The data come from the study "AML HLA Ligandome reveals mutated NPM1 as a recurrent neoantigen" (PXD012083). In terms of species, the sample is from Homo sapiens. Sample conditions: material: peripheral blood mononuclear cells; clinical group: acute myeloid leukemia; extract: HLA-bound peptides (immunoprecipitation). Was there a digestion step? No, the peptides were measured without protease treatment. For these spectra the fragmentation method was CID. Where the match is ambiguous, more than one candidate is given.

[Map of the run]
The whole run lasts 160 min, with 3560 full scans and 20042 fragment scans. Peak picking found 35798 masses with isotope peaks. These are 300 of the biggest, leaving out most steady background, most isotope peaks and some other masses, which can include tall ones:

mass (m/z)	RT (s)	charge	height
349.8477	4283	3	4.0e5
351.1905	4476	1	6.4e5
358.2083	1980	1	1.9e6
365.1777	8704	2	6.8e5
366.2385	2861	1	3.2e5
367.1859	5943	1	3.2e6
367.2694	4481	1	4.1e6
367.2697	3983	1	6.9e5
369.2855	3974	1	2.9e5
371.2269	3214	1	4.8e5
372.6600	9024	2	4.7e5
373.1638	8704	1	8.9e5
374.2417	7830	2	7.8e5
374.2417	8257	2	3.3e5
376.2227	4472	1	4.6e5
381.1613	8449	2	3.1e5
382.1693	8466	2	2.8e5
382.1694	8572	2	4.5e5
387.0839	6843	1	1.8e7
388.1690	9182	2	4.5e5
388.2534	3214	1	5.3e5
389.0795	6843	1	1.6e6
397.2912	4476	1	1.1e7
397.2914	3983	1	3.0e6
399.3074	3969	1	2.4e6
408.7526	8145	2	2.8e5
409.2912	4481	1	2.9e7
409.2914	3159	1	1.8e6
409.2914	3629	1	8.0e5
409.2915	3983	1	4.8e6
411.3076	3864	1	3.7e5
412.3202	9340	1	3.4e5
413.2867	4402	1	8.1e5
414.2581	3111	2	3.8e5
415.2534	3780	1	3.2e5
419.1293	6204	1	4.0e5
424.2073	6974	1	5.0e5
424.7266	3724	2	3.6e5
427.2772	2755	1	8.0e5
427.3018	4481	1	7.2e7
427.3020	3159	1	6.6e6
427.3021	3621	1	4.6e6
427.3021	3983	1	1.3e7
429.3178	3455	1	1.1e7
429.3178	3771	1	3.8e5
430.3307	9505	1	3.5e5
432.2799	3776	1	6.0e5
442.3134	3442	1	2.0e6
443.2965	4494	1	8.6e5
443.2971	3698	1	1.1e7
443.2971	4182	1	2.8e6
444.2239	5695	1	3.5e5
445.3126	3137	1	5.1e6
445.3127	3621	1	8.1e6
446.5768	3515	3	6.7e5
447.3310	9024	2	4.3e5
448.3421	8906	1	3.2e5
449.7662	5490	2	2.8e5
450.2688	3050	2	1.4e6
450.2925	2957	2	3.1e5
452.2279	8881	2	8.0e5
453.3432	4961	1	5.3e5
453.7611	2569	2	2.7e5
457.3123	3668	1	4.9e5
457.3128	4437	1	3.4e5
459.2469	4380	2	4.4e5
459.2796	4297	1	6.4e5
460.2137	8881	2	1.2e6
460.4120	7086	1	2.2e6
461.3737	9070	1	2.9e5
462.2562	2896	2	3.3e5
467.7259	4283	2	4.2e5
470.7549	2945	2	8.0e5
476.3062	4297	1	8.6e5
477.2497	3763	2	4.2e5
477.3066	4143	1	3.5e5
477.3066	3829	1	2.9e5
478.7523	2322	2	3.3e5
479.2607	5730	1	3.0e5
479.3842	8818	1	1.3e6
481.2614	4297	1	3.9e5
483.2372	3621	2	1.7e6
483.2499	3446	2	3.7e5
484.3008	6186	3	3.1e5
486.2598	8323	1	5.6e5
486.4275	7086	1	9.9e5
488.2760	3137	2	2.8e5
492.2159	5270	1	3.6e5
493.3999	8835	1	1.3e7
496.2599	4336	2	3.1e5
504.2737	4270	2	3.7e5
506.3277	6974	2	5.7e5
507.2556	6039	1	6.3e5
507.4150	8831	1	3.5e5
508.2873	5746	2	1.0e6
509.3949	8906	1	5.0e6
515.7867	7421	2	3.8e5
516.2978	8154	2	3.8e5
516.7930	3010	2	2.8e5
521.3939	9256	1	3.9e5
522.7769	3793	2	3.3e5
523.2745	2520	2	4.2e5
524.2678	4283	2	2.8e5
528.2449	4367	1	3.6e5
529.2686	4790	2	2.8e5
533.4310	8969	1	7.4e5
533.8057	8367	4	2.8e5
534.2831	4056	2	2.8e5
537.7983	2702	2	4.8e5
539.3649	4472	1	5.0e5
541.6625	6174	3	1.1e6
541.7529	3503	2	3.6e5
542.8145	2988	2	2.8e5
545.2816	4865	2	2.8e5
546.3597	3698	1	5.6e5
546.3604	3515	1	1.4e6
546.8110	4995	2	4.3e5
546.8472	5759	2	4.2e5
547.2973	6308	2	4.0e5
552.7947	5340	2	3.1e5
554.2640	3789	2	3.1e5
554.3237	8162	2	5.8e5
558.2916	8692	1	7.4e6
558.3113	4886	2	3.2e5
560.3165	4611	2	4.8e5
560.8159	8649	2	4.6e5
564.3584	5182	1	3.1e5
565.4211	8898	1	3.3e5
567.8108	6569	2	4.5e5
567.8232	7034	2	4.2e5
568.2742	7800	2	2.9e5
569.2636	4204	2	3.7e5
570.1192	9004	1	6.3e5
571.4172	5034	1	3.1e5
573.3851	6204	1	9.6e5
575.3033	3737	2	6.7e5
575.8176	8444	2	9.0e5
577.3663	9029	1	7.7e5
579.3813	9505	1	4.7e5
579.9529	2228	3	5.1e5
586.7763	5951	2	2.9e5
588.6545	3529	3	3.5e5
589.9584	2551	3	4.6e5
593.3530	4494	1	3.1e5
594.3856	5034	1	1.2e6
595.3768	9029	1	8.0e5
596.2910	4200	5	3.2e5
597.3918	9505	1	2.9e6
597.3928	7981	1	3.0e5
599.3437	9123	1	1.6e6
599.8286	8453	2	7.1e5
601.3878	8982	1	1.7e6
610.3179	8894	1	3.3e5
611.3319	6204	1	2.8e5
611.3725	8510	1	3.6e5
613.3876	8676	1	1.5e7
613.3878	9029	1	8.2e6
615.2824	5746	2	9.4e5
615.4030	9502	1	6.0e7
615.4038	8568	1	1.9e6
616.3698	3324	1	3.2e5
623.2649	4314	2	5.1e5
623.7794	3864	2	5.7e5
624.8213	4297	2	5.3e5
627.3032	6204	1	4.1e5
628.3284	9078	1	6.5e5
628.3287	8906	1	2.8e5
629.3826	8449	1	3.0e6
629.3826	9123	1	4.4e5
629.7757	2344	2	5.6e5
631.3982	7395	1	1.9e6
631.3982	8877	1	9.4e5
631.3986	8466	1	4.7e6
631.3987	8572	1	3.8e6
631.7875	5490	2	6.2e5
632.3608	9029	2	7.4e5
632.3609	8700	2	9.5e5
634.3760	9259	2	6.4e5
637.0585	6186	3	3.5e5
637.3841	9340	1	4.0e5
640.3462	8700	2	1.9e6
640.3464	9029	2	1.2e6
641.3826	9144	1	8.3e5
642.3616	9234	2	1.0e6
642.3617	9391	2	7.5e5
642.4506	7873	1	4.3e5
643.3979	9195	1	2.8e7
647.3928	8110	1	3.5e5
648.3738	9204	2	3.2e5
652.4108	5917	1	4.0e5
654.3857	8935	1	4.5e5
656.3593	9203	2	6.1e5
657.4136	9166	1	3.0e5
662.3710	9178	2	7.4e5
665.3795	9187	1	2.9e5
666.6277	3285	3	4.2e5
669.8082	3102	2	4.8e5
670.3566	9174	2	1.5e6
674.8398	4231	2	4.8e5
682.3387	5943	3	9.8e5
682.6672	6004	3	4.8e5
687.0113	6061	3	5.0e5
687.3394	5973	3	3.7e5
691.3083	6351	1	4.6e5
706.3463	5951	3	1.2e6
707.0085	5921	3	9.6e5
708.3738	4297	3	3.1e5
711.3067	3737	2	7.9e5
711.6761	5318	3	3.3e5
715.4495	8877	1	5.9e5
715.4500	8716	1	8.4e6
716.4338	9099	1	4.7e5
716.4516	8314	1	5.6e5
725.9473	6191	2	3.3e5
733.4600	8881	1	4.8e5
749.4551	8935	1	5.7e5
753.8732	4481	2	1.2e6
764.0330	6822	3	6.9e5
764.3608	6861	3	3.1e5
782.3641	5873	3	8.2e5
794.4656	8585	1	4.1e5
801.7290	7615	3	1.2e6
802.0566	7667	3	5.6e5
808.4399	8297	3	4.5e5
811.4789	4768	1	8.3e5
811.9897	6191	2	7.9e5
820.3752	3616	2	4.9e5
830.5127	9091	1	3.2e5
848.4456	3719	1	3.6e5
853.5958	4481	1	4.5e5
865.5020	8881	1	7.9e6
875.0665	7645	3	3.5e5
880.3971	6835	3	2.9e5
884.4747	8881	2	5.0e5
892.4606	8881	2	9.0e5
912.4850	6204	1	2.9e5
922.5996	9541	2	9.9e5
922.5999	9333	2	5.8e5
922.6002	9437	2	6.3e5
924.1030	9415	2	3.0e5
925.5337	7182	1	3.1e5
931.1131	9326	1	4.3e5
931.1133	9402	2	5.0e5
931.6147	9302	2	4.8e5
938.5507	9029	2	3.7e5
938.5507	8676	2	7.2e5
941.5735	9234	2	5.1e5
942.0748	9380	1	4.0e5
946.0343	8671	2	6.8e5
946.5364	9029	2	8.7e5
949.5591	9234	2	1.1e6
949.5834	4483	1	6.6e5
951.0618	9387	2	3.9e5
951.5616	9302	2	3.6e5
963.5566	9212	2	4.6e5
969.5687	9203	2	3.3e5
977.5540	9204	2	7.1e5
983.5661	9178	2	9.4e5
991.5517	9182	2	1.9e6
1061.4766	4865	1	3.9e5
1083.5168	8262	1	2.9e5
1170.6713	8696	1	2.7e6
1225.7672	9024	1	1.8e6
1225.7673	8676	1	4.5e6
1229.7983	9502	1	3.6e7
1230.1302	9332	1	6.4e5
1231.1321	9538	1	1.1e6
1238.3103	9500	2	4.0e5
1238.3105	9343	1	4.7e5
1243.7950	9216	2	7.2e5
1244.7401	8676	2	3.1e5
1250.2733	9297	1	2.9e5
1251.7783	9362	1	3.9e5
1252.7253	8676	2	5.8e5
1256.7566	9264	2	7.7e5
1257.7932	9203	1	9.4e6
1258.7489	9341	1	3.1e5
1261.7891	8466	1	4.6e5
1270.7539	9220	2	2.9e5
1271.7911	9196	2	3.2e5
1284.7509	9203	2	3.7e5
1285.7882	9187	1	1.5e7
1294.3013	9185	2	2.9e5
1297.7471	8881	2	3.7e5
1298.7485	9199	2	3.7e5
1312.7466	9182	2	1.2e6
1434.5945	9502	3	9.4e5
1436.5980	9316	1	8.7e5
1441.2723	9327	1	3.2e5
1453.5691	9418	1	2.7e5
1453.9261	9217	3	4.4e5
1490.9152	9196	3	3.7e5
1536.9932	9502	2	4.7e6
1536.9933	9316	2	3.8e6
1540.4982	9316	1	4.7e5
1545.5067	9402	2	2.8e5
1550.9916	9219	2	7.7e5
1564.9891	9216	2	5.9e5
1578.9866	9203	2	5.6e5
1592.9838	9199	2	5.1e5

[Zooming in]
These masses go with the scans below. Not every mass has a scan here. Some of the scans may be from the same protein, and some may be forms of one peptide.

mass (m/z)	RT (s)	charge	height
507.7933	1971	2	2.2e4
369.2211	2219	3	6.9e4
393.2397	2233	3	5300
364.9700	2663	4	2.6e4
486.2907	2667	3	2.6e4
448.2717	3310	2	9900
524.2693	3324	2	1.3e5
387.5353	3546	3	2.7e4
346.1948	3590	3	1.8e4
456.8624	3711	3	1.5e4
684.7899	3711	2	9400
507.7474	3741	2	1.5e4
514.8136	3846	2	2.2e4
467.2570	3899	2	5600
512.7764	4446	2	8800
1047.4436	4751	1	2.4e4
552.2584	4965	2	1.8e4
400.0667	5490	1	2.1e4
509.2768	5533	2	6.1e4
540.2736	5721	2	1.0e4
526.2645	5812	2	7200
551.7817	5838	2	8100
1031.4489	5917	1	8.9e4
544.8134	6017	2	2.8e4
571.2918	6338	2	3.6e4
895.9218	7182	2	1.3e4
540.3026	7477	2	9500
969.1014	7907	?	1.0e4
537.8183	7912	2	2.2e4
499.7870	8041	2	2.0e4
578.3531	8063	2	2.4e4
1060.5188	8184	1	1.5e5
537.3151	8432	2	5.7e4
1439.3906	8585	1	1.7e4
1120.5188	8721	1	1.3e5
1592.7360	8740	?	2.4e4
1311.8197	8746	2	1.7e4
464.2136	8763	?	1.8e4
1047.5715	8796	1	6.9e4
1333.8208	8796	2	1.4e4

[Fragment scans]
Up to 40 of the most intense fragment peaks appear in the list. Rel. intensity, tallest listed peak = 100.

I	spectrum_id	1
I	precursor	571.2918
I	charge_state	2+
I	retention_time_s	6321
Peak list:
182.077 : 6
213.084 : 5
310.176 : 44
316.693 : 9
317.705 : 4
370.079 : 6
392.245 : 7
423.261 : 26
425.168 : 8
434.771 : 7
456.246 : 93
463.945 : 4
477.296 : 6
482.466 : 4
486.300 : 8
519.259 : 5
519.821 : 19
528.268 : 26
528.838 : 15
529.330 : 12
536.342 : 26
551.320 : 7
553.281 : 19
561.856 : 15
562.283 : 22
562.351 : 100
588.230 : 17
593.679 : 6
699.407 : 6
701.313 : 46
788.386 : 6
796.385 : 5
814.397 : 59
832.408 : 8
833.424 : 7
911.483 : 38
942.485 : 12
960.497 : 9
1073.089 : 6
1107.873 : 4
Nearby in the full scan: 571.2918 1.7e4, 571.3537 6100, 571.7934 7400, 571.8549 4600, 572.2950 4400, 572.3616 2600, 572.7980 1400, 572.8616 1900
Assignments: y2 310.176, y3 423.261, y4 536.342, y5 699.407, y7 911.483, y7++ 456.246, b7 832.408, b8 960.497, b2-H2O 213.084, b4-H2O 425.168, b5-H2O 588.230, b6-H2O 701.313, b7-H2O 814.397, b8-H2O 942.485, prec-H2O++ 562.283
Best candidate: ETPDYLLKY
Chance of being right: 99%
Protein: RNA polymerase II elongation factor ELL (ELL, P55199)

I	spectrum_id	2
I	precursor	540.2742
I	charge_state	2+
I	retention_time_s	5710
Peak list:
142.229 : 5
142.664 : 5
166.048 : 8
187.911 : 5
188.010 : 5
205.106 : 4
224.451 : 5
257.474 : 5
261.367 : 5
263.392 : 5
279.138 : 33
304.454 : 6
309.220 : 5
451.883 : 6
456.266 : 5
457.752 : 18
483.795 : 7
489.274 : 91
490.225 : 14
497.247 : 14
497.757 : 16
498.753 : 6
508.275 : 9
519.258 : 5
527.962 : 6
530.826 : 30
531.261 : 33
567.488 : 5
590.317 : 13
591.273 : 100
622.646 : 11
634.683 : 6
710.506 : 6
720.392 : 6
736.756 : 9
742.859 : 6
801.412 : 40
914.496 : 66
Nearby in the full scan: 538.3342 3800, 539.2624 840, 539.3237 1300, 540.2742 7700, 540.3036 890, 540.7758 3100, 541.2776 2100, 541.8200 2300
Assignments: y2 279.138, y4 489.274, y5 590.317, b4 490.225, b5 591.273, b7 801.412, b8 914.496, b8++ 457.752, prec-CH4SO++ 508.275
Best candidate: MRMATPLLM[+15.9949]
Chance of being right: 99%
Protein: HLA class II histocompatibility antigen gamma chain (CD74, P04233)

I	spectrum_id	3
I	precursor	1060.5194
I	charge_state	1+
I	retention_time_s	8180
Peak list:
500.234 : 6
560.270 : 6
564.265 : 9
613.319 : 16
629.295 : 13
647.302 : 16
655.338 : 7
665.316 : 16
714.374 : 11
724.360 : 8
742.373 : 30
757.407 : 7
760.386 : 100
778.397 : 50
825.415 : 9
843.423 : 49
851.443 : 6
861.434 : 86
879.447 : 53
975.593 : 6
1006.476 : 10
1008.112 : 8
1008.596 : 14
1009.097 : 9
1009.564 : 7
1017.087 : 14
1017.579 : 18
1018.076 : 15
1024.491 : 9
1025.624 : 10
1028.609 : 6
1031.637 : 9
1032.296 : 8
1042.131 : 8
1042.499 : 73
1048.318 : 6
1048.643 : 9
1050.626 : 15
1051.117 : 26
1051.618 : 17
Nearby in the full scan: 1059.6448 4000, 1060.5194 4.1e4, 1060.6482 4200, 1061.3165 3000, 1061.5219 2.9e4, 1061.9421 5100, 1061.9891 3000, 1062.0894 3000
Assignments: y6 757.407, b5 564.265, b6 665.316, b7 778.397, b8 879.447, b6-H2O 647.302, b7-H2O 760.386, b8-H2O 861.434, prec-H2O 1042.499
Best candidate: SSELFTLTY
Chance of being right: 99%
Protein: Trafficking protein particle complex subunit 3 (TRAPPC3, O43617)

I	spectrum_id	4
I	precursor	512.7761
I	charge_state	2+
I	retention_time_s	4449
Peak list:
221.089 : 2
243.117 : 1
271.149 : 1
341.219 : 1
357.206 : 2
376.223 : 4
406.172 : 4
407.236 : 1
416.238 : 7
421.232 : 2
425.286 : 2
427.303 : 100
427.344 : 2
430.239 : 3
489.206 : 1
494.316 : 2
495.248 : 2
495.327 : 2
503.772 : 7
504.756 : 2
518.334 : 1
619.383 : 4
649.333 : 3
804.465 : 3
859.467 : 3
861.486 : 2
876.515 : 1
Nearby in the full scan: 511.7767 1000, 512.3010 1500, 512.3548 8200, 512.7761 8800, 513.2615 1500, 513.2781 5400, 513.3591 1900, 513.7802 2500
Assignments: y3 407.236, y5 619.383, y7 804.465, y8 861.486, b2 221.089, b4 406.172, prec-H2O++ 503.772
Best candidate: YGANVIIFE-[-0.9840]
Chance of being right: 85%
Protein: Uridine-cytidine kinase-like 1 (UCKL1, Q9NWZ5)

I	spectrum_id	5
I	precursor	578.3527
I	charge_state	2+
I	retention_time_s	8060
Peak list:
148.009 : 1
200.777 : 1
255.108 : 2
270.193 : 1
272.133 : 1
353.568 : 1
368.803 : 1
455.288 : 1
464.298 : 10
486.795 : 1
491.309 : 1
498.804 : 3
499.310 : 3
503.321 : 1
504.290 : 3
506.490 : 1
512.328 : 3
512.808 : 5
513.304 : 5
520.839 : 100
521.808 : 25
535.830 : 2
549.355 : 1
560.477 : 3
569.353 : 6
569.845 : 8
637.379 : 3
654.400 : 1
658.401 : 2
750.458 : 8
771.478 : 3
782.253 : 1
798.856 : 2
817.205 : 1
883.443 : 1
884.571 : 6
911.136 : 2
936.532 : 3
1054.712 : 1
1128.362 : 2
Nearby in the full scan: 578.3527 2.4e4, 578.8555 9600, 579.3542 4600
Assignments: y5 658.401, y6 771.478, y7 884.571, y8++ 520.839, b2 272.133, b5 654.400, b8++ 512.808, y8-NH3++ 512.328, b2-NH3 255.108, b5-NH3 637.379, b6-NH3 750.458, b7-NH3 936.532, b8-NH3++ 504.290, prec-H2O++ 569.353, prec-NH3++ 569.845, int RL 270.193
Best candidate: DRLLRIWAL
Chance of being right: 99%
Protein: WD repeat and SOCS box-containing protein 2 (WSB2, Q9NYS7)

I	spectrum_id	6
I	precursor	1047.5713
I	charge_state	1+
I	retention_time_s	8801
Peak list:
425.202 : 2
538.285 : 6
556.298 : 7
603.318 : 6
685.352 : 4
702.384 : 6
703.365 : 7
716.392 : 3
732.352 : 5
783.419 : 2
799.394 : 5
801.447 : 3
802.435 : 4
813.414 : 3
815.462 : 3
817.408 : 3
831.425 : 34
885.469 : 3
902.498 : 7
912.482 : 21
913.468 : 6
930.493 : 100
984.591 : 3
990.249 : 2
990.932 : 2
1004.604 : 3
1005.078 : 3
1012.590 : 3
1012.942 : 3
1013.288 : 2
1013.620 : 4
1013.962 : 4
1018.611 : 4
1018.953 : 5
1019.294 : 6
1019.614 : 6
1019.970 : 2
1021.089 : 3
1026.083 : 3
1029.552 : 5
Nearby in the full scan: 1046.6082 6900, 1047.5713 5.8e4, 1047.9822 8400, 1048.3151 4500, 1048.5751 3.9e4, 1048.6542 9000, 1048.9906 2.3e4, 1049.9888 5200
Assignments: b5 556.298, b6 703.365, b7 831.425, b8 930.493, y6-H2O 702.384, y7-H2O 801.447, y7-NH3 802.435, b4-H2O 425.202, b5-H2O 538.285, b6-H2O 685.352, b7-H2O 813.414, b8-H2O 912.482, b8-NH3 913.468, a8 902.498, prec-H2O 1029.552
Best candidate: EVVDIFQVV
Chance of being right: 99%
Protein: Receptor-type tyrosine-protein phosphatase C (PTPRC, P08575)

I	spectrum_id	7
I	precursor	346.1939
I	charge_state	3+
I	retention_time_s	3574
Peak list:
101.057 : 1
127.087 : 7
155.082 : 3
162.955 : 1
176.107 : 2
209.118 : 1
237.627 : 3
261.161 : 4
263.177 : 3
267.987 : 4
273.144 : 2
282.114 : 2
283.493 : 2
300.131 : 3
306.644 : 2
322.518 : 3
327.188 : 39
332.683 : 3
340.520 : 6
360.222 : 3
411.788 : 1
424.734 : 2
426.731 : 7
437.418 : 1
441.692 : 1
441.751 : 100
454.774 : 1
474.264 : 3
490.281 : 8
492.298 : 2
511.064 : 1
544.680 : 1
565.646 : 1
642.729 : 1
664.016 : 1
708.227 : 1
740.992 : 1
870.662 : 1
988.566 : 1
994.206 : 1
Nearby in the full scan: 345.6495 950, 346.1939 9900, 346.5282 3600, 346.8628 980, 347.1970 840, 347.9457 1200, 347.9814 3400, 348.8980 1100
Assignments: y4 492.298, y6++ 360.222, y7++ 441.751, y8++ 490.281, y8+++ 327.188, b2 155.082, b4++ 237.627, b5++ 273.144, b7++ 424.734, b8++ 474.264, b3-H2O 300.131, a2 127.087, prec-NH3+++ 340.520
Best candidate: GPYRAFRVA
Chance of being right: 99%
Protein: Constitutive coactivator of PPAR-gamma-like protein 1 (FAM120A, Q9NZB2)

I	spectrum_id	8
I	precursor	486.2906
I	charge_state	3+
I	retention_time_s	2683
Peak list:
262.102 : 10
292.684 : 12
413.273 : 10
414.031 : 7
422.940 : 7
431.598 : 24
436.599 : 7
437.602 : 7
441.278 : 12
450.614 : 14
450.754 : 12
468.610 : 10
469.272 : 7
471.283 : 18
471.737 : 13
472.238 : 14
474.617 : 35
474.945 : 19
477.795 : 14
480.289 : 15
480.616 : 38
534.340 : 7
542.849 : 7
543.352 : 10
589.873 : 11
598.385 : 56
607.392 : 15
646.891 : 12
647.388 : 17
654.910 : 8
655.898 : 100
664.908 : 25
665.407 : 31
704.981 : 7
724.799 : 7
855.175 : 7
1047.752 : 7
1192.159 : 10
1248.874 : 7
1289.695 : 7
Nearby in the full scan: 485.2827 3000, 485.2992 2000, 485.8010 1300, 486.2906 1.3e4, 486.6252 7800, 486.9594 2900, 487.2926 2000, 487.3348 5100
Assignments: y2 262.102, b5++ 292.684, b7++ 413.273, b8++ 477.795, b9++ 534.340, b10++ 598.385, b11++ 655.898, b10-NH3++ 589.873, b11-H2O++ 646.891, b11-NH3++ 647.388, prec-H2O+++ 480.289, prec-NH3+++ 480.616
Best candidate: SAIRRLKELKDQ
Chance of being right: 99%
Protein: Large ribosomal subunit protein eL43 (RPL37A, P61513) (or a close relative)

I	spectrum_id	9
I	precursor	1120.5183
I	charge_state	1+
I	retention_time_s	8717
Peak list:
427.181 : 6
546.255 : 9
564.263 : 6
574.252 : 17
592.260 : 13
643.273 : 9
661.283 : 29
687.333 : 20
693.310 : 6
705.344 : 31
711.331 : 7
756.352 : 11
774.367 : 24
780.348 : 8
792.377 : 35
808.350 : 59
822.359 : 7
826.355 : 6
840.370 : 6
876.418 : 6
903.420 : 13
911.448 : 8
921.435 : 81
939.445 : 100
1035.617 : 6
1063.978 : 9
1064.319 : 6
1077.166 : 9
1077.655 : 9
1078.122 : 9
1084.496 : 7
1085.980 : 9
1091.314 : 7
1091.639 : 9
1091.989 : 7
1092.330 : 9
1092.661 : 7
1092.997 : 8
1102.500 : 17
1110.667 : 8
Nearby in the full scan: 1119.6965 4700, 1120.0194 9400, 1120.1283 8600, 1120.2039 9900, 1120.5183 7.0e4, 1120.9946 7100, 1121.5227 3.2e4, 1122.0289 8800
Assignments: b5 592.260, b6 705.344, b7 792.377, b8 939.445, b4-H2O 427.181, b5-H2O 574.252, b6-H2O 687.333, b7-H2O 774.367, b8-H2O 921.435, a5 564.263, a8 911.448, prec-H2O 1102.500
Best candidate: EVTDFLSFY
Chance of being right: 99%
Protein: Glycylpeptide N-tetradecanoyltransferase 1 (NMT1, P30419)

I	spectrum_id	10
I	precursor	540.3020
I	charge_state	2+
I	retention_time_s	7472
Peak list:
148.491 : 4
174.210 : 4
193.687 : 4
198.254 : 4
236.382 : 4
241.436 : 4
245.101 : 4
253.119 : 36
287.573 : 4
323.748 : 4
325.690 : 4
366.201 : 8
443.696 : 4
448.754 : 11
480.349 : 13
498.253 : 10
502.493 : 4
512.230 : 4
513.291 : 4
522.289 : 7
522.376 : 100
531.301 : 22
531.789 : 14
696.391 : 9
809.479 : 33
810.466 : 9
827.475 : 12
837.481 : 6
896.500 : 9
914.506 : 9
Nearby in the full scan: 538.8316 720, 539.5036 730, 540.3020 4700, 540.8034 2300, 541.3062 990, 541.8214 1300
Assignments: y2 253.119, y3 366.201, y7 837.481, b7 827.475, b8 914.506, b6-H2O 696.391, b7-H2O 809.479, b7-NH3 810.466, b8-H2O 896.500, b8-H2O++ 448.754, prec-H2O++ 531.301, prec-NH3++ 531.789
Best candidate: EIKETLLSF
Chance of being right: 98%
Protein: T-complex protein 11-like protein 1 (TCP11L1, Q9NUJ3)

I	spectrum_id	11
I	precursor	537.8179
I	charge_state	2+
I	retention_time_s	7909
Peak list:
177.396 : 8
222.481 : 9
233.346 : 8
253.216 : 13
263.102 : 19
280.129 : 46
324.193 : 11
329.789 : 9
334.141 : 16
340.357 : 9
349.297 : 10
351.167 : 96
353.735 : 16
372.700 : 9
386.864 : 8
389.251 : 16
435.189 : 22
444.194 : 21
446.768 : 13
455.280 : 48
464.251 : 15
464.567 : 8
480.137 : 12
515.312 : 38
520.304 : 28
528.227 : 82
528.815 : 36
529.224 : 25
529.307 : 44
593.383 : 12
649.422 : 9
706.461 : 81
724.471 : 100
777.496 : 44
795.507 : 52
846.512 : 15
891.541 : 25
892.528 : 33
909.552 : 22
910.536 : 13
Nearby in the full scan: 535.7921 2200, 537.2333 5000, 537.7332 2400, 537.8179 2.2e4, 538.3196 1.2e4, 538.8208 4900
Assignments: y2 280.129, y3 351.167, y4 464.251, y7 846.512, b6 724.471, b7 795.507, b8 909.552, b8++ 455.280, y2-NH3 263.102, y3-NH3 334.141, b3-H2O 324.193, b5-H2O 593.383, b6-H2O 706.461, b6-H2O++ 353.735, b7-H2O 777.496, b7-H2O++ 389.251, b8-H2O 891.541, b8-NH3 892.528, b8-NH3++ 446.768, prec-H2O++ 528.815, prec-NH3++ 529.307
Best candidate: EVIRLIANF
Chance of being right: 99%
Protein: Exportin-7 (XPO7, Q9UIA9) (or a close relative)

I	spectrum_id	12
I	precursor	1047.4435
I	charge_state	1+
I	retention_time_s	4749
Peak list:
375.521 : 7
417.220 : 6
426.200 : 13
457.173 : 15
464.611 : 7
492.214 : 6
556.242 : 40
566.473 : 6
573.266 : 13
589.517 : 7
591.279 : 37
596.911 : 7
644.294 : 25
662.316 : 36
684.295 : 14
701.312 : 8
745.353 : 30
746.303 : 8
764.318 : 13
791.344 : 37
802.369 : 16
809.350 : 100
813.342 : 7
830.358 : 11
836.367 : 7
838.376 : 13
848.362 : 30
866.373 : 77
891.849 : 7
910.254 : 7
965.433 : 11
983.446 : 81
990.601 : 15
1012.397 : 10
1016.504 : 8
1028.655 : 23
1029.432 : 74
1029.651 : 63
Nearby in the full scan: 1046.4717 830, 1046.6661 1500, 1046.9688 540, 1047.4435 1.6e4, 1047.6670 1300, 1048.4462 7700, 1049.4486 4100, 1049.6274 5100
Assignments: y4 457.173, y5 556.242, y6 684.295, y7 813.342, b4 492.214, b5 591.279, b6 662.316, b7 809.350, b8 866.373, b5-H2O 573.266, b6-H2O 644.294, b7-CH4SO 745.353, b7-H2O 791.344, b8-CH4SO 802.369, b8-H2O 848.362, a8 838.376, prec-CH4SO 983.446, prec-H2O 1029.432
Best candidate: FSEQVAM[+15.9949]GY
Chance of being right: 99%
Protein: Protein RCC2 (RCC2, Q9P258)

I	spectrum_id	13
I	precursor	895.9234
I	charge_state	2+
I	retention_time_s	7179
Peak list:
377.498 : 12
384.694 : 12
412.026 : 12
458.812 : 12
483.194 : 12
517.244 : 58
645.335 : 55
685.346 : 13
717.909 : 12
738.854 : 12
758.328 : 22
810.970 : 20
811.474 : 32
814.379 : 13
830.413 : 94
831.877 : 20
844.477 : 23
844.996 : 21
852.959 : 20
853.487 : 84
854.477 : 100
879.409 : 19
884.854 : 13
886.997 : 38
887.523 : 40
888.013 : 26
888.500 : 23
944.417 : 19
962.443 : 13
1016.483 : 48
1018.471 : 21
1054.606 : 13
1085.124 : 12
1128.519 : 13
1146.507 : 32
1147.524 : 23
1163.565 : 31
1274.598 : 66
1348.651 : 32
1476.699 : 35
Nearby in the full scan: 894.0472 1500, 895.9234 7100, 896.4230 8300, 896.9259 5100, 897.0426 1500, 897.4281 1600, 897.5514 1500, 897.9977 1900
Assignments: y4 517.244, y5 645.335, y7 830.413, y8 1016.483, y9 1163.565, y11 1348.651, y12 1476.699, y12++ 738.854, b8 1018.471, b9 1146.507, b10 1274.598, b4-NH3 483.194, b6-NH3 758.328, b7-NH3 944.417, b9-H2O 1128.519, b13-NH3++ 814.379
Best candidate: WQQGQFWGQKPWSQ
Chance of being right: 99%
Protein: Heterogeneous nuclear ribonucleoprotein U (HNRNPU, Q00839)

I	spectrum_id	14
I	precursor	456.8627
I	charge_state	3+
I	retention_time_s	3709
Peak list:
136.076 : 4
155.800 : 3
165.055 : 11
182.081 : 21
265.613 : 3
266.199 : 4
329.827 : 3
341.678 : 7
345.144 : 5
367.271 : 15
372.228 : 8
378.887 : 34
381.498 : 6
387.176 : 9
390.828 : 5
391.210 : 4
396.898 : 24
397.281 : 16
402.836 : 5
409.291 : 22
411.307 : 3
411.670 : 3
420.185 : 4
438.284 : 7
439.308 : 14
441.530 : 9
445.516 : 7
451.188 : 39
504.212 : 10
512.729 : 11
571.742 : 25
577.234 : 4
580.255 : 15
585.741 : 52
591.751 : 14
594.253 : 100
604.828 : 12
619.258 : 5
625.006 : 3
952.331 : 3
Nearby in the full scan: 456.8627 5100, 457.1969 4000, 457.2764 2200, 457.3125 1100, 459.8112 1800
Assignments: y1 182.081, y2 345.144, y9++ 591.751, b6++ 420.185, b9++ 594.253, b6-NH3++ 411.670, b8-NH3++ 504.212, b9-NH3++ 585.741, prec-NH3+++ 451.188, Y immonium 136.076
Best candidate: WSQHYHQGYY
Chance of being right: 90%
Protein: Heterogeneous nuclear ribonucleoprotein U (HNRNPU, Q00839)

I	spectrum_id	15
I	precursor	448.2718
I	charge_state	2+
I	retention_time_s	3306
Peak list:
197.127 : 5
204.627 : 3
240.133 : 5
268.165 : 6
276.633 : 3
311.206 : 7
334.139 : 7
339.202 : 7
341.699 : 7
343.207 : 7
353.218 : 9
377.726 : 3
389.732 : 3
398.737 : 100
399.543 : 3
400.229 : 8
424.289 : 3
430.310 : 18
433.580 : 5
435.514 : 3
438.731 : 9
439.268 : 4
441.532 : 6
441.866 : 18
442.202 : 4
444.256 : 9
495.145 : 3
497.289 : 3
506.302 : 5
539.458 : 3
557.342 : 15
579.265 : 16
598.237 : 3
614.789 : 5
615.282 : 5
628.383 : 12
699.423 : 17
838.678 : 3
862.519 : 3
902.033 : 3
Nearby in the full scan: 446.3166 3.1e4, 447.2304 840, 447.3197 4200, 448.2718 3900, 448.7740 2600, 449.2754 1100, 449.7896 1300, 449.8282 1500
Assignments: y3 343.207, y4 444.256, y5 557.342, y6 628.383, y7 699.423, y8++ 398.737, b2 197.127, b3 268.165, b4 339.202, y7-NH3++ 341.699, y8-H2O++ 389.732, a4 311.206, prec-H2O++ 439.268, int PAA 240.133, int PAAL 353.218
Best candidate: VPAALTPRA
Chance of being right: 99%
Protein: Nuclear pore membrane glycoprotein 210 (NUP210, Q8TEM1)

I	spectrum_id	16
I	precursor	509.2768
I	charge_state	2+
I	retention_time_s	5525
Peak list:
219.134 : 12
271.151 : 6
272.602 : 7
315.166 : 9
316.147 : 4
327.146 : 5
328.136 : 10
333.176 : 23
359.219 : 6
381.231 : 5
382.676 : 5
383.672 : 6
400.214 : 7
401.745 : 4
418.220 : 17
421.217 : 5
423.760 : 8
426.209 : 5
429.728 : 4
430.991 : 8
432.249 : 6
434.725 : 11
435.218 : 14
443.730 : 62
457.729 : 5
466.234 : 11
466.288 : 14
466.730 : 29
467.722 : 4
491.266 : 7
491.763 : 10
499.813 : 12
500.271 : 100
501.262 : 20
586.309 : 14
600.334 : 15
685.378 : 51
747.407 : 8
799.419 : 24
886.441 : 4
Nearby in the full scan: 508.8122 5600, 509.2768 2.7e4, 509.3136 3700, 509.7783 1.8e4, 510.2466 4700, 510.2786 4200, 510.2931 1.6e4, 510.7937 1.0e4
Assignments: y2 219.134, y3 333.176, y4 432.249, y6 600.334, y7 747.407, b2 271.151, b3 418.220, b5 586.309, b6 685.378, b7 799.419, b7++ 400.214, b8++ 443.730, y3-H2O 315.166, y3-NH3 316.147, b8-H2O++ 434.725, b8-NH3++ 435.218, prec-H2O++ 500.271
Best candidate: NRFPAVNSL
Chance of being right: 99%
Protein: Golgi SNAP receptor complex member 1 (GOSR1, O95249)

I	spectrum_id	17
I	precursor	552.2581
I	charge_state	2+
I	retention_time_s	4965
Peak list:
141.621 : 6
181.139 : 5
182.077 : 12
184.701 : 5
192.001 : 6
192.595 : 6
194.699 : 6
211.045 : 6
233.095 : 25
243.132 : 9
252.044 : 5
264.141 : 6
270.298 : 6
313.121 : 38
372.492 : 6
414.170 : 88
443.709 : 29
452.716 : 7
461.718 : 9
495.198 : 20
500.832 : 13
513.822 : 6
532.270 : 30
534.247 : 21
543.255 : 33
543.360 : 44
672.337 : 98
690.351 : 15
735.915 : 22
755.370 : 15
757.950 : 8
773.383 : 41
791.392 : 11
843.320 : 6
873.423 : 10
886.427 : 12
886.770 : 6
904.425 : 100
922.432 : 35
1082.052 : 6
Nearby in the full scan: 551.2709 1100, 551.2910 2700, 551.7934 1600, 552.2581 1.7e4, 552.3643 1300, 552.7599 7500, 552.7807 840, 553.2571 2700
Assignments: y2 313.121, y3 414.170, y7 873.423, b6 690.351, b7 791.392, b8 922.432, b8++ 461.718, b6-H2O 672.337, b7-H2O 773.383, b8-H2O 904.425, b8-H2O++ 452.716, prec-H2O++ 543.255, int TM 233.095
Best candidate: ETSKMITMY
Chance of being right: 99%
Protein: Exportin-7 (XPO7, Q9UIA9)

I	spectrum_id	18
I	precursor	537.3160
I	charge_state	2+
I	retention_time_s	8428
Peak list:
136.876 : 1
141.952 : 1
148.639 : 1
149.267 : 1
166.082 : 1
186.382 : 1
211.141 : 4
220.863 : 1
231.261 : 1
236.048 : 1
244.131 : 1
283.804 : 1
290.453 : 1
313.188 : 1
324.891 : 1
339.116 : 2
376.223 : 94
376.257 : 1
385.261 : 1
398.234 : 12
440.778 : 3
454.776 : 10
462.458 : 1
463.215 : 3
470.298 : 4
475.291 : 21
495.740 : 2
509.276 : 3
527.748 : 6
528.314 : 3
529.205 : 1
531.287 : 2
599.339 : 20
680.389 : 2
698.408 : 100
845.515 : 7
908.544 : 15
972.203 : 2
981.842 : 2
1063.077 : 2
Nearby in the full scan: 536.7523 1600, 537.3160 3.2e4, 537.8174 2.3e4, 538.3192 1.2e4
Assignments: y3 376.223, y4 475.291, y7 845.515, b5 599.339, b6 698.408, b7++ 398.234, b8 908.544, b8++ 454.776, prec-H2O++ 528.314, int KEIV 470.298
Best candidate: DIKEIVPLF
Chance of being right: 98%
Protein: T-complex protein 11-like protein 1 (TCP11L1, Q9NUJ3)

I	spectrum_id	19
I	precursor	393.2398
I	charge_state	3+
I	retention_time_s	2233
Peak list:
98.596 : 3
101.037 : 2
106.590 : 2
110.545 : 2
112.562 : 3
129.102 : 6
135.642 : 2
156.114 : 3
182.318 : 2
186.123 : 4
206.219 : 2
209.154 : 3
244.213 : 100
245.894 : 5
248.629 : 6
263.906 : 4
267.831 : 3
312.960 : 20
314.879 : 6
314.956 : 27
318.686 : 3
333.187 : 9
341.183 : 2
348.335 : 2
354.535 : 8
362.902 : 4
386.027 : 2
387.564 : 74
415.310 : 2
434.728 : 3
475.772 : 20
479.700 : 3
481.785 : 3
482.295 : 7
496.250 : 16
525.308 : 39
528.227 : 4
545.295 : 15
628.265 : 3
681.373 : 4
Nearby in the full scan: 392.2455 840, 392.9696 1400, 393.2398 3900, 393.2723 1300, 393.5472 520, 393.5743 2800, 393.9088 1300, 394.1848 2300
Assignments: y3 333.187, y4 496.250, y4++ 248.629, y6 681.373, y6++ 341.183, y9++ 475.772, y10++ 525.308, prec-NH3+++ 387.564
Best candidate: KVGIVGKYGTR
Chance of being right: 99%
Protein: Large ribosomal subunit protein eL43 (RPL37A, P61513)

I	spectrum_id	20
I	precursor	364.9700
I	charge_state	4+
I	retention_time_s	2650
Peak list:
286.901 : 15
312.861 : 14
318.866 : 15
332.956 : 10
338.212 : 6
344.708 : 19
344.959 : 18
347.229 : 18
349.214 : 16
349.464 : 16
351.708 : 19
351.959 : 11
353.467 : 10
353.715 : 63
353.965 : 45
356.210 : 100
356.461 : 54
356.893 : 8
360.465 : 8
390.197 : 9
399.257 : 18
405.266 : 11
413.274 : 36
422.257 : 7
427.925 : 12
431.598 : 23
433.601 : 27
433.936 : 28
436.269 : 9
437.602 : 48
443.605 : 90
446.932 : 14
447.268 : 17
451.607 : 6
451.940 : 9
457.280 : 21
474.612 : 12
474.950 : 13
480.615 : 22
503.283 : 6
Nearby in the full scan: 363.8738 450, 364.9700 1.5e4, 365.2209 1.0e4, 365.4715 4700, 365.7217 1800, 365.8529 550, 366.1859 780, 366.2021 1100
Assignments: y3 390.197, y4 503.283, y10+++ 433.601, y11+++ 457.280, b7++ 413.274, b8+++ 318.866, b10+++ 399.257, b11+++ 437.602, prec-H2O++++ 360.465, y10+++ 13C 433.936
Best candidate: SAIRRLKELKDQ
Chance of being right: 99%
Protein: Large ribosomal subunit protein eL43 (RPL37A, P61513) (or a close relative)

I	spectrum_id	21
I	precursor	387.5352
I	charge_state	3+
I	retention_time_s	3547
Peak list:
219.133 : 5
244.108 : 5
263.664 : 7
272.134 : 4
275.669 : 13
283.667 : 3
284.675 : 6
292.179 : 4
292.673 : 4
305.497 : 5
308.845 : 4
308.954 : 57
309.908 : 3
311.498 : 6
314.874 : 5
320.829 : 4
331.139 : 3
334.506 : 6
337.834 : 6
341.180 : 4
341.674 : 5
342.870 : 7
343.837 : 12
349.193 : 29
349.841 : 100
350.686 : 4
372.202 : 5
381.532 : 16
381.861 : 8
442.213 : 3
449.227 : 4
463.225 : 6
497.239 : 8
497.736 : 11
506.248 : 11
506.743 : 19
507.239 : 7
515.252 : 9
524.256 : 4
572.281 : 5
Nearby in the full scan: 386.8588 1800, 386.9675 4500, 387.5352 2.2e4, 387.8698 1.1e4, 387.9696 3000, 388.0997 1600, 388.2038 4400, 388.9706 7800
Assignments: y2 219.133, y8+++ 349.193, b2 272.134, b4++ 292.673, b8++ 515.252, b4-H2O++ 283.667, b5-H2O++ 341.180, b5-NH3++ 341.674, b7-NH3++ 463.225, b8-H2O++ 506.248, b8-NH3++ 506.743, prec-H2O+++ 381.532, prec-NH3+++ 381.861, int GWS 331.139
Best candidate: DRRRDGWSL
Chance of being right: 98%
Protein: RNA-binding protein 15 (RBM15, Q96T37)

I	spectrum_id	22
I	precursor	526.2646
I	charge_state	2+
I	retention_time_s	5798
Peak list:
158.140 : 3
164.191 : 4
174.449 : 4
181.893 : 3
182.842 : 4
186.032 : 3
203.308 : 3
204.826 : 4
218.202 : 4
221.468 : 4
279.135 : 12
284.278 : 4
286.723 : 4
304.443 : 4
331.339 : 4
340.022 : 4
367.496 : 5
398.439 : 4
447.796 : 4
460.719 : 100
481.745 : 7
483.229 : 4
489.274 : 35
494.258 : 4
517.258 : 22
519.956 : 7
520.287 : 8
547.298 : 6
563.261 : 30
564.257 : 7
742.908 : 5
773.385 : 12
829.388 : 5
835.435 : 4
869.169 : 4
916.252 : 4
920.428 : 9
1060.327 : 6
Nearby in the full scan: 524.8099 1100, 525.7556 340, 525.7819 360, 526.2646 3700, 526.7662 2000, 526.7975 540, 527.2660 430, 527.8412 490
Assignments: y2 279.135, y4 489.274, b4 563.261, b6 773.385, b7 920.428, b7++ 460.719, prec-H2O++ 517.258
Best candidate: NRYEPLM[+15.9949]L
Chance of being right: 85%
Protein: Intermembrane lipid transfer protein VPS13D (VPS13D, Q5THJ4)

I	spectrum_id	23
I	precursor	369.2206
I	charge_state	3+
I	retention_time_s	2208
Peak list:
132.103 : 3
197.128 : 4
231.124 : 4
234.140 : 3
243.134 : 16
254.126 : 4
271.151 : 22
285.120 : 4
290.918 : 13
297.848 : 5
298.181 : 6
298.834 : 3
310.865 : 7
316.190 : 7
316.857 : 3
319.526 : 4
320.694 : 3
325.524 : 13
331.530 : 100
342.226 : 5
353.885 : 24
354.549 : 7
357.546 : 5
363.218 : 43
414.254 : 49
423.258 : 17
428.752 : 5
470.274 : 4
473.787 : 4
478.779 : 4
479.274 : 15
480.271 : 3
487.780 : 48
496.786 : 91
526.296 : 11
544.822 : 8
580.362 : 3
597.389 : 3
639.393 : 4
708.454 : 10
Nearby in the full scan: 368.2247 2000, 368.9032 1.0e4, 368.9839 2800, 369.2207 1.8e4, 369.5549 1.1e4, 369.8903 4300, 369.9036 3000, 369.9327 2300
Assignments: y1 132.103, y4 526.296, y5 639.393, b2 271.151, b4++ 234.140, b5 580.362, b6 708.454, b7++ 423.258, b8++ 487.780, y2-H2O 243.134, b2-NH3 254.126, b7-H2O++ 414.254, b8-H2O++ 478.779, b8-NH3++ 479.274, a3 342.226, prec-H2O+++ 363.218, int VP 197.128
Best candidate: NRVPLKHEL
Chance of being right: 99%
Protein: Receptor-type tyrosine-protein phosphatase C (PTPRC, P08575)

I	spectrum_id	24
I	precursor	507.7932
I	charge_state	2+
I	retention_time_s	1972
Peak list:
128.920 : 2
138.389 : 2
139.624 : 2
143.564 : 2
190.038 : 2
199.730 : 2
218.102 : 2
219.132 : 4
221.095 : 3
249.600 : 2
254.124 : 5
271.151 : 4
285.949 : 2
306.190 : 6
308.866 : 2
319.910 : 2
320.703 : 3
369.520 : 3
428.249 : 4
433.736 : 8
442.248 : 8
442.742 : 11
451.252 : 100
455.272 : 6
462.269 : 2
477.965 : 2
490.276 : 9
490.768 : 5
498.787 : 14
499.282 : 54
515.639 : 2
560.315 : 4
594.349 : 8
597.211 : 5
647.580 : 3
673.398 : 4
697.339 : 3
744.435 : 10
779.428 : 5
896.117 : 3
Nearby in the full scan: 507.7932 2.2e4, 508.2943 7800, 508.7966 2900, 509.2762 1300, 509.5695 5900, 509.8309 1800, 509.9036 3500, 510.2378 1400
Assignments: y2 219.132, y5 560.315, y6 673.398, y7 744.435, b2 271.151, b4 455.272, b5++ 306.190, b8++ 442.248, b2-NH3 254.124, b5-NH3 594.349, b7-NH3 779.428, b8-NH3++ 433.736, prec-H2O++ 498.787, prec-NH3++ 499.282
Best candidate: NRALRGQSL
Chance of being right: 99%
Protein: Histone-lysine N-methyltransferase, H3 lysine-79 specific (DOT1L, Q8TEK3)

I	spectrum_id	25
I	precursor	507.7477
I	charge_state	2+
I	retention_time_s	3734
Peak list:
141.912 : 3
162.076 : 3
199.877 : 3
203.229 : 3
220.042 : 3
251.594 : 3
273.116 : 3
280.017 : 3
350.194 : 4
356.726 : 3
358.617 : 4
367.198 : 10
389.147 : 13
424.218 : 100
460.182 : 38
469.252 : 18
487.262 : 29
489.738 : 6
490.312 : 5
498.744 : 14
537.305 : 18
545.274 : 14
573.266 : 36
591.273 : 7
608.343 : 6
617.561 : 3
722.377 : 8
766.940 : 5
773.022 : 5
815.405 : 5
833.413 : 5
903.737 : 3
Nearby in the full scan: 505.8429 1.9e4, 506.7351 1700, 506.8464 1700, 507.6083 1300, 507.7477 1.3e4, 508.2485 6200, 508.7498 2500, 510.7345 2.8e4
Assignments: y3 367.198, y4 424.218, y5 537.305, y6 608.343, y7 722.377, b5 591.273, b8 833.413, b3-H2O 389.147, b4-H2O 460.182, b5-H2O 573.266, b8-H2O 815.405, prec-H2O++ 498.744
Best candidate: EYNAIGGKY
Chance of being right: 99%
Protein: Farnesyl pyrophosphate synthase (FDPS, P14324)

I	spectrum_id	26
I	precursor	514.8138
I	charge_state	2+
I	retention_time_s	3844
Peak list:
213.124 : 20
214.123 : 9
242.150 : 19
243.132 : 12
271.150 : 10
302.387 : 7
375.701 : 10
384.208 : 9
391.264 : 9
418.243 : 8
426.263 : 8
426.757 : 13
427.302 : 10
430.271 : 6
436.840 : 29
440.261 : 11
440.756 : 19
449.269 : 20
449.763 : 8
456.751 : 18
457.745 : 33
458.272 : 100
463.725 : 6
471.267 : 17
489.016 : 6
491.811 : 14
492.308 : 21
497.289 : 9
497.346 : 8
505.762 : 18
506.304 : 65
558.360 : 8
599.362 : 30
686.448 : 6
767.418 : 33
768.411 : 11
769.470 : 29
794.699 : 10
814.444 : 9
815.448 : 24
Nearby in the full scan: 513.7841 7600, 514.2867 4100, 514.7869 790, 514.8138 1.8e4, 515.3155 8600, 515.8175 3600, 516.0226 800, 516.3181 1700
Assignments: y4 430.271, y5 558.360, b2 271.150, b4 471.267, b5 599.362, b7 769.470, b8++ 449.269, y2-H2O 242.150, y2-NH3 243.132, b8-H2O++ 440.261, b8-NH3++ 440.756, prec-NH3++ 506.304
Best candidate: NRLSKGLQI
Chance of being right: 99%
Protein: Ubiquitin carboxyl-terminal hydrolase CYLD (CYLD, Q9NQC7)

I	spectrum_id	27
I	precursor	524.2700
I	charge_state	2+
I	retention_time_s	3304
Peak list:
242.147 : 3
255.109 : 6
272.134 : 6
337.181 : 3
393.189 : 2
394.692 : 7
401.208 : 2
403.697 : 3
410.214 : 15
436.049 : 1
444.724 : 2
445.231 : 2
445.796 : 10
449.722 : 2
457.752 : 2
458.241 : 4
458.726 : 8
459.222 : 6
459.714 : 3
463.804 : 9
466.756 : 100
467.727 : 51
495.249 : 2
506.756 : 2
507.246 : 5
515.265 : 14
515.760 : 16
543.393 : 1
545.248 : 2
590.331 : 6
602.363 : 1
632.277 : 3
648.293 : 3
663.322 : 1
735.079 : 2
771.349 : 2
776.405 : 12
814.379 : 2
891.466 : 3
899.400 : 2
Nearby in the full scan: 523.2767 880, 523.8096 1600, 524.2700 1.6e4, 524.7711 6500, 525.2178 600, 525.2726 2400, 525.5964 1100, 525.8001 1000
Assignments: y5 590.331, y6 776.405, y7++ 466.756, b2 272.134, b4 545.248, b5 632.277, b6++ 394.692, b7++ 458.726, y7-H2O++ 457.752, y7-NH3++ 458.241, b2-NH3 255.109, b6-NH3 771.349, b7-NH3 899.400, b7-H2O++ 449.722, prec-H2O++ 515.265, prec-NH3++ 515.760
Best candidate: DRWSSRQL
Chance of being right: 99%
Protein: Protein angel homolog 1 (ANGEL1, Q9UNK9)

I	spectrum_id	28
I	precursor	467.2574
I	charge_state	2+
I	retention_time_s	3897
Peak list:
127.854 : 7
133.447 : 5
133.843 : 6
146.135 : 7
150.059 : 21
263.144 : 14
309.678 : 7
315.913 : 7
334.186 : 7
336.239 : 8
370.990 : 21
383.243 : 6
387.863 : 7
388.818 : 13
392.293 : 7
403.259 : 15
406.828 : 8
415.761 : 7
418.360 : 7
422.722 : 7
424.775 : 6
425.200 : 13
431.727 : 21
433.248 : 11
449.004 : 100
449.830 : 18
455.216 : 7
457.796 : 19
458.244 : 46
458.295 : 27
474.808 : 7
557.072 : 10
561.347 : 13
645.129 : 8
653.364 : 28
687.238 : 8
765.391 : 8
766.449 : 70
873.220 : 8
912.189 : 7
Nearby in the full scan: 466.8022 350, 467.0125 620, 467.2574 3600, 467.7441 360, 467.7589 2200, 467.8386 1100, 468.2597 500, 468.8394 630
Assignments: y1 150.059, y2 263.144, y3 334.186, y4 433.248, y5 561.347, b7-H2O 653.364, b8-H2O 766.449
Best candidate: ETAAKVALM
Chance of being right: 95%
Other possibilities: VDASKAVLM - 5%
Different peptides fit this precursor.
Protein: AN1-type zinc finger protein 1 (ZFAND1, Q8TCF1)

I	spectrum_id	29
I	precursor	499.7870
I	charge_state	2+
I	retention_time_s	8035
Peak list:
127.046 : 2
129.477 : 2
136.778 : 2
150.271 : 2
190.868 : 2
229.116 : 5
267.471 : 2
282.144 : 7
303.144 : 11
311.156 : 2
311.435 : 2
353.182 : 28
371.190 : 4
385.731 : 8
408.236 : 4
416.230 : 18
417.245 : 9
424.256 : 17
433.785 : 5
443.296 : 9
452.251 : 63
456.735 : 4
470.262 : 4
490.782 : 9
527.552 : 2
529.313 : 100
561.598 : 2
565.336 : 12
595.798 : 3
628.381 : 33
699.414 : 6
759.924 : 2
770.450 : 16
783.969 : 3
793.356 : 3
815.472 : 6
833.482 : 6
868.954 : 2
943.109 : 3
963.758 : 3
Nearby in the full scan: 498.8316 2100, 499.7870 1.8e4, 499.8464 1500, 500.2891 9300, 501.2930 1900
Assignments: y2 303.144, y3 416.230, y4 529.313, y5 628.381, y6 699.414, y7 770.450, y7++ 385.731, b2 229.116, b4 371.190, b5 470.262, b8 833.482, b8++ 417.245, b3-H2O 282.144, b4-H2O 353.182, b5-H2O 452.251, b6-H2O 565.336, b8-H2O 815.472, b8-H2O++ 408.236, prec-H2O++ 490.782
Best candidate: EVAAVLLHF
Chance of being right: 99%
Protein: Exocyst complex component 5 (EXOC5, O00471)

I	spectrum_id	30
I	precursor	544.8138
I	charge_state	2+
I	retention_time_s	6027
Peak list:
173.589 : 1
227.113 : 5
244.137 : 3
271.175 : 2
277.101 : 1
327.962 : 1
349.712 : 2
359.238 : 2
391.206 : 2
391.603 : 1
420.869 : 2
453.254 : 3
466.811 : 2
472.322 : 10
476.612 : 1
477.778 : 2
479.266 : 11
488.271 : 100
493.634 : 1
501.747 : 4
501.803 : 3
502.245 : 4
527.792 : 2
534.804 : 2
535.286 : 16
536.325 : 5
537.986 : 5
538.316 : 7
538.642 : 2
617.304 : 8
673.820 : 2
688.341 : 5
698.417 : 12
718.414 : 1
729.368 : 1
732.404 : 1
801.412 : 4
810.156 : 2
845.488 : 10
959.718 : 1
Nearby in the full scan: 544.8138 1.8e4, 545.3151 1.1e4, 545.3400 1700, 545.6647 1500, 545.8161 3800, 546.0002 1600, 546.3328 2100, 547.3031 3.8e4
Assignments: y4 472.322, y6 698.417, y6++ 349.712, y7 845.488, b2 244.137, b3 391.206, b5 617.304, b6 688.341, b7 801.412, b8++ 479.266, y2-NH3 271.175, b2-NH3 227.113
Best candidate: SRFPEALRL
Chance of being right: 99%
Protein: 26S proteasome non-ATPase regulatory subunit 2 (PSMD2, Q13200)

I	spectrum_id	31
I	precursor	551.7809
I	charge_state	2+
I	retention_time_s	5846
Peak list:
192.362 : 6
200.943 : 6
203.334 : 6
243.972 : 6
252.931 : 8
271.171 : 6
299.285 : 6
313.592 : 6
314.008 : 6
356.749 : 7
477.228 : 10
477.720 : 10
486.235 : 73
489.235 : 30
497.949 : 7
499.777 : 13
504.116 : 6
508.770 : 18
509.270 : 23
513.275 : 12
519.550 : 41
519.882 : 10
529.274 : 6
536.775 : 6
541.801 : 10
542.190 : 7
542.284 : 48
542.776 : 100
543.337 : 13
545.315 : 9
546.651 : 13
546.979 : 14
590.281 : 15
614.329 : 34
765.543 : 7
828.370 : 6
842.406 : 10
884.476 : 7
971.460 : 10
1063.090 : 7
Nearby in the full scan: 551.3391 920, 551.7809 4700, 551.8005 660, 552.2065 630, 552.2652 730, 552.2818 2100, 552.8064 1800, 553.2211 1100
Assignments: y4 489.235, y5 590.281, b4 513.275, b5 614.329, b7 842.406, b8 971.460, b8++ 486.235, b8-H2O++ 477.228, b8-NH3++ 477.720, prec-H2O++ 542.776
Best candidate: NRLETPMEL
Chance of being right: 98%
Protein: Intermembrane lipid transfer protein VPS13D (VPS13D, Q5THJ4)

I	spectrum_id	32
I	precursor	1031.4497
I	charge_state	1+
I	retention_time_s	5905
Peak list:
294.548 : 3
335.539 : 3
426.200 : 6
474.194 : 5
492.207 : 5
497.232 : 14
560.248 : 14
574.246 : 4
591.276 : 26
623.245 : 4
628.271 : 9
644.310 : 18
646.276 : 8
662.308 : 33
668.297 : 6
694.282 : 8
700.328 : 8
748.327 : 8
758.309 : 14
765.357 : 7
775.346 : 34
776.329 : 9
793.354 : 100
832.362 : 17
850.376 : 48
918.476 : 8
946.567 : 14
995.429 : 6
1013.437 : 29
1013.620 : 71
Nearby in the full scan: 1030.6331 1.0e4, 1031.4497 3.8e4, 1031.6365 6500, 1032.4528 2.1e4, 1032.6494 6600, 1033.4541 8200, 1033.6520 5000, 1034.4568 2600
Compared with scan 12, the neutral mass is about 15.99 Da lighter. Recurring here: that scan's b4, b5 and b6. Shifted by that mass: that scan's b7 to 793.354, b8 to 850.376, y6 to 668.297.
Assignments: y6 668.297, b4 492.207, b5 591.276, b6 662.308, b7 793.354, b8 850.376, b4-H2O 474.194, b5-NH3 574.246, b6-H2O 644.310, b7-H2O 775.346, b7-NH3 776.329, b8-H2O 832.362, a7 765.357, prec-H2O 1013.437
Best candidate: FSEQVAMGY
Chance of being right: 99%
Protein: Protein RCC2 (RCC2, Q9P258)

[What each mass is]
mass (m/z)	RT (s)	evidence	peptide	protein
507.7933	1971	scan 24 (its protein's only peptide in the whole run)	NRALRGQSL	DOT1L (rests on one peptide)
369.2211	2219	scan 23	NRVPLKHEL	PTPRC
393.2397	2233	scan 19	KVGIVGKYGTR	RPL37A
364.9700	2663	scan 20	SAIRRLKELKDQ	RPL37A (or a close relative)
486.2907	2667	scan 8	SAIRRLKELKDQ	RPL37A (or a close relative)
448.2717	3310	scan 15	VPAALTPRA	NUP210
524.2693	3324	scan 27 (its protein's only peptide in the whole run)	DRWSSRQL	ANGEL1 (rests on one peptide)
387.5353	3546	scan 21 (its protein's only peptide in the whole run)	DRRRDGWSL	RBM15 (rests on one peptide)
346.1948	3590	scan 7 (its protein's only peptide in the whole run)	GPYRAFRVA	FAM120A (rests on one peptide)
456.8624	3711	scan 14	WSQHYHQGYY	HNRNPU
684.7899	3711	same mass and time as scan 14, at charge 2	WSQHYHQGYY	HNRNPU
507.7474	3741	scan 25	EYNAIGGKY	FDPS
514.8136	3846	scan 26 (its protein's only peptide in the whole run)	NRLSKGLQI	CYLD (rests on one peptide)
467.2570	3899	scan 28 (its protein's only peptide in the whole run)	ETAAKVALM	ZFAND1 (rests on one peptide)
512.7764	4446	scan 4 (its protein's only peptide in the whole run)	YGANVIIFE-[-0.9840]	UCKL1 (rests on one peptide)
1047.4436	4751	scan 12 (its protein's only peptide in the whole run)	FSEQVAM[+15.9949]GY	RCC2 (rests on one peptide)
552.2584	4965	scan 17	ETSKMITMY	XPO7
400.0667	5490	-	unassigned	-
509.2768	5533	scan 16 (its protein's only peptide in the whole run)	NRFPAVNSL	GOSR1 (rests on one peptide)
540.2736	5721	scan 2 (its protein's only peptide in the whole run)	MRMATPLLM[+15.9949]	CD74 (rests on one peptide)
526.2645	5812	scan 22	NRYEPLM[+15.9949]L	VPS13D
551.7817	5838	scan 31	NRLETPMEL	VPS13D
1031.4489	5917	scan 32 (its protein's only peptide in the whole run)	FSEQVAMGY	RCC2 (rests on one peptide)
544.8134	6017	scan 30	SRFPEALRL	PSMD2
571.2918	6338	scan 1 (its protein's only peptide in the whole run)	ETPDYLLKY	ELL (rests on one peptide)
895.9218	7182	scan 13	WQQGQFWGQKPWSQ	HNRNPU
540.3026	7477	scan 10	EIKETLLSF	TCP11L1
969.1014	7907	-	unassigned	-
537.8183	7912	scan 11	EVIRLIANF	XPO7 (or a close relative)
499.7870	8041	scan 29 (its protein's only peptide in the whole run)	EVAAVLLHF	EXOC5 (rests on one peptide)
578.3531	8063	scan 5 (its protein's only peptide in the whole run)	DRLLRIWAL	WSB2 (rests on one peptide)
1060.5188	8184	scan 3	SSELFTLTY	TRAPPC3
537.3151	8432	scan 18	DIKEIVPLF	TCP11L1
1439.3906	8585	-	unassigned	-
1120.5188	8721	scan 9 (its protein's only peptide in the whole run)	EVTDFLSFY	NMT1 (rests on one peptide)
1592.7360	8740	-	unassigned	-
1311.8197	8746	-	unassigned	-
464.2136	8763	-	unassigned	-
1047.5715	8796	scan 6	EVVDIFQVV	PTPRC
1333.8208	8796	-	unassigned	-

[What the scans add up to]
- Scans 6 and 23: 2 peptides of Receptor-type tyrosine-protein phosphatase C (PTPRC, P08575). These scans cover residues 983-991 and 1193-1201 of its 1306 residues.
- Scans 8, 19 and 20: 2 peptides of Large ribosomal subunit protein eL43 (RPL37A, P61513). These scans cover residues 7-17 and 81-92 of its 92 residues. 1 of the peptides could also come from a close relative.
- Scans 10 and 18: 2 peptides of T-complex protein 11-like protein 1 (TCP11L1, Q9NUJ3). These scans cover residues 136-144 and 204-212 of its 509 residues.
- Scans 11 and 17: 2 peptides of Exportin-7 (XPO7, Q9UIA9). These scans cover residues 354-362 and 801-809 of its 1087 residues. 1 of the peptides could also come from a close relative.
- Scans 13 and 14: 2 peptides of Heterogeneous nuclear ribonucleoprotein U (HNRNPU, Q00839). These scans cover residues 805-825 of its 825 residues.
- Scans 22 and 31: 2 peptides of Intermembrane lipid transfer protein VPS13D (VPS13D, Q5THJ4). These scans cover residues 3056-3064 and 3693-3700 of its 4388 residues.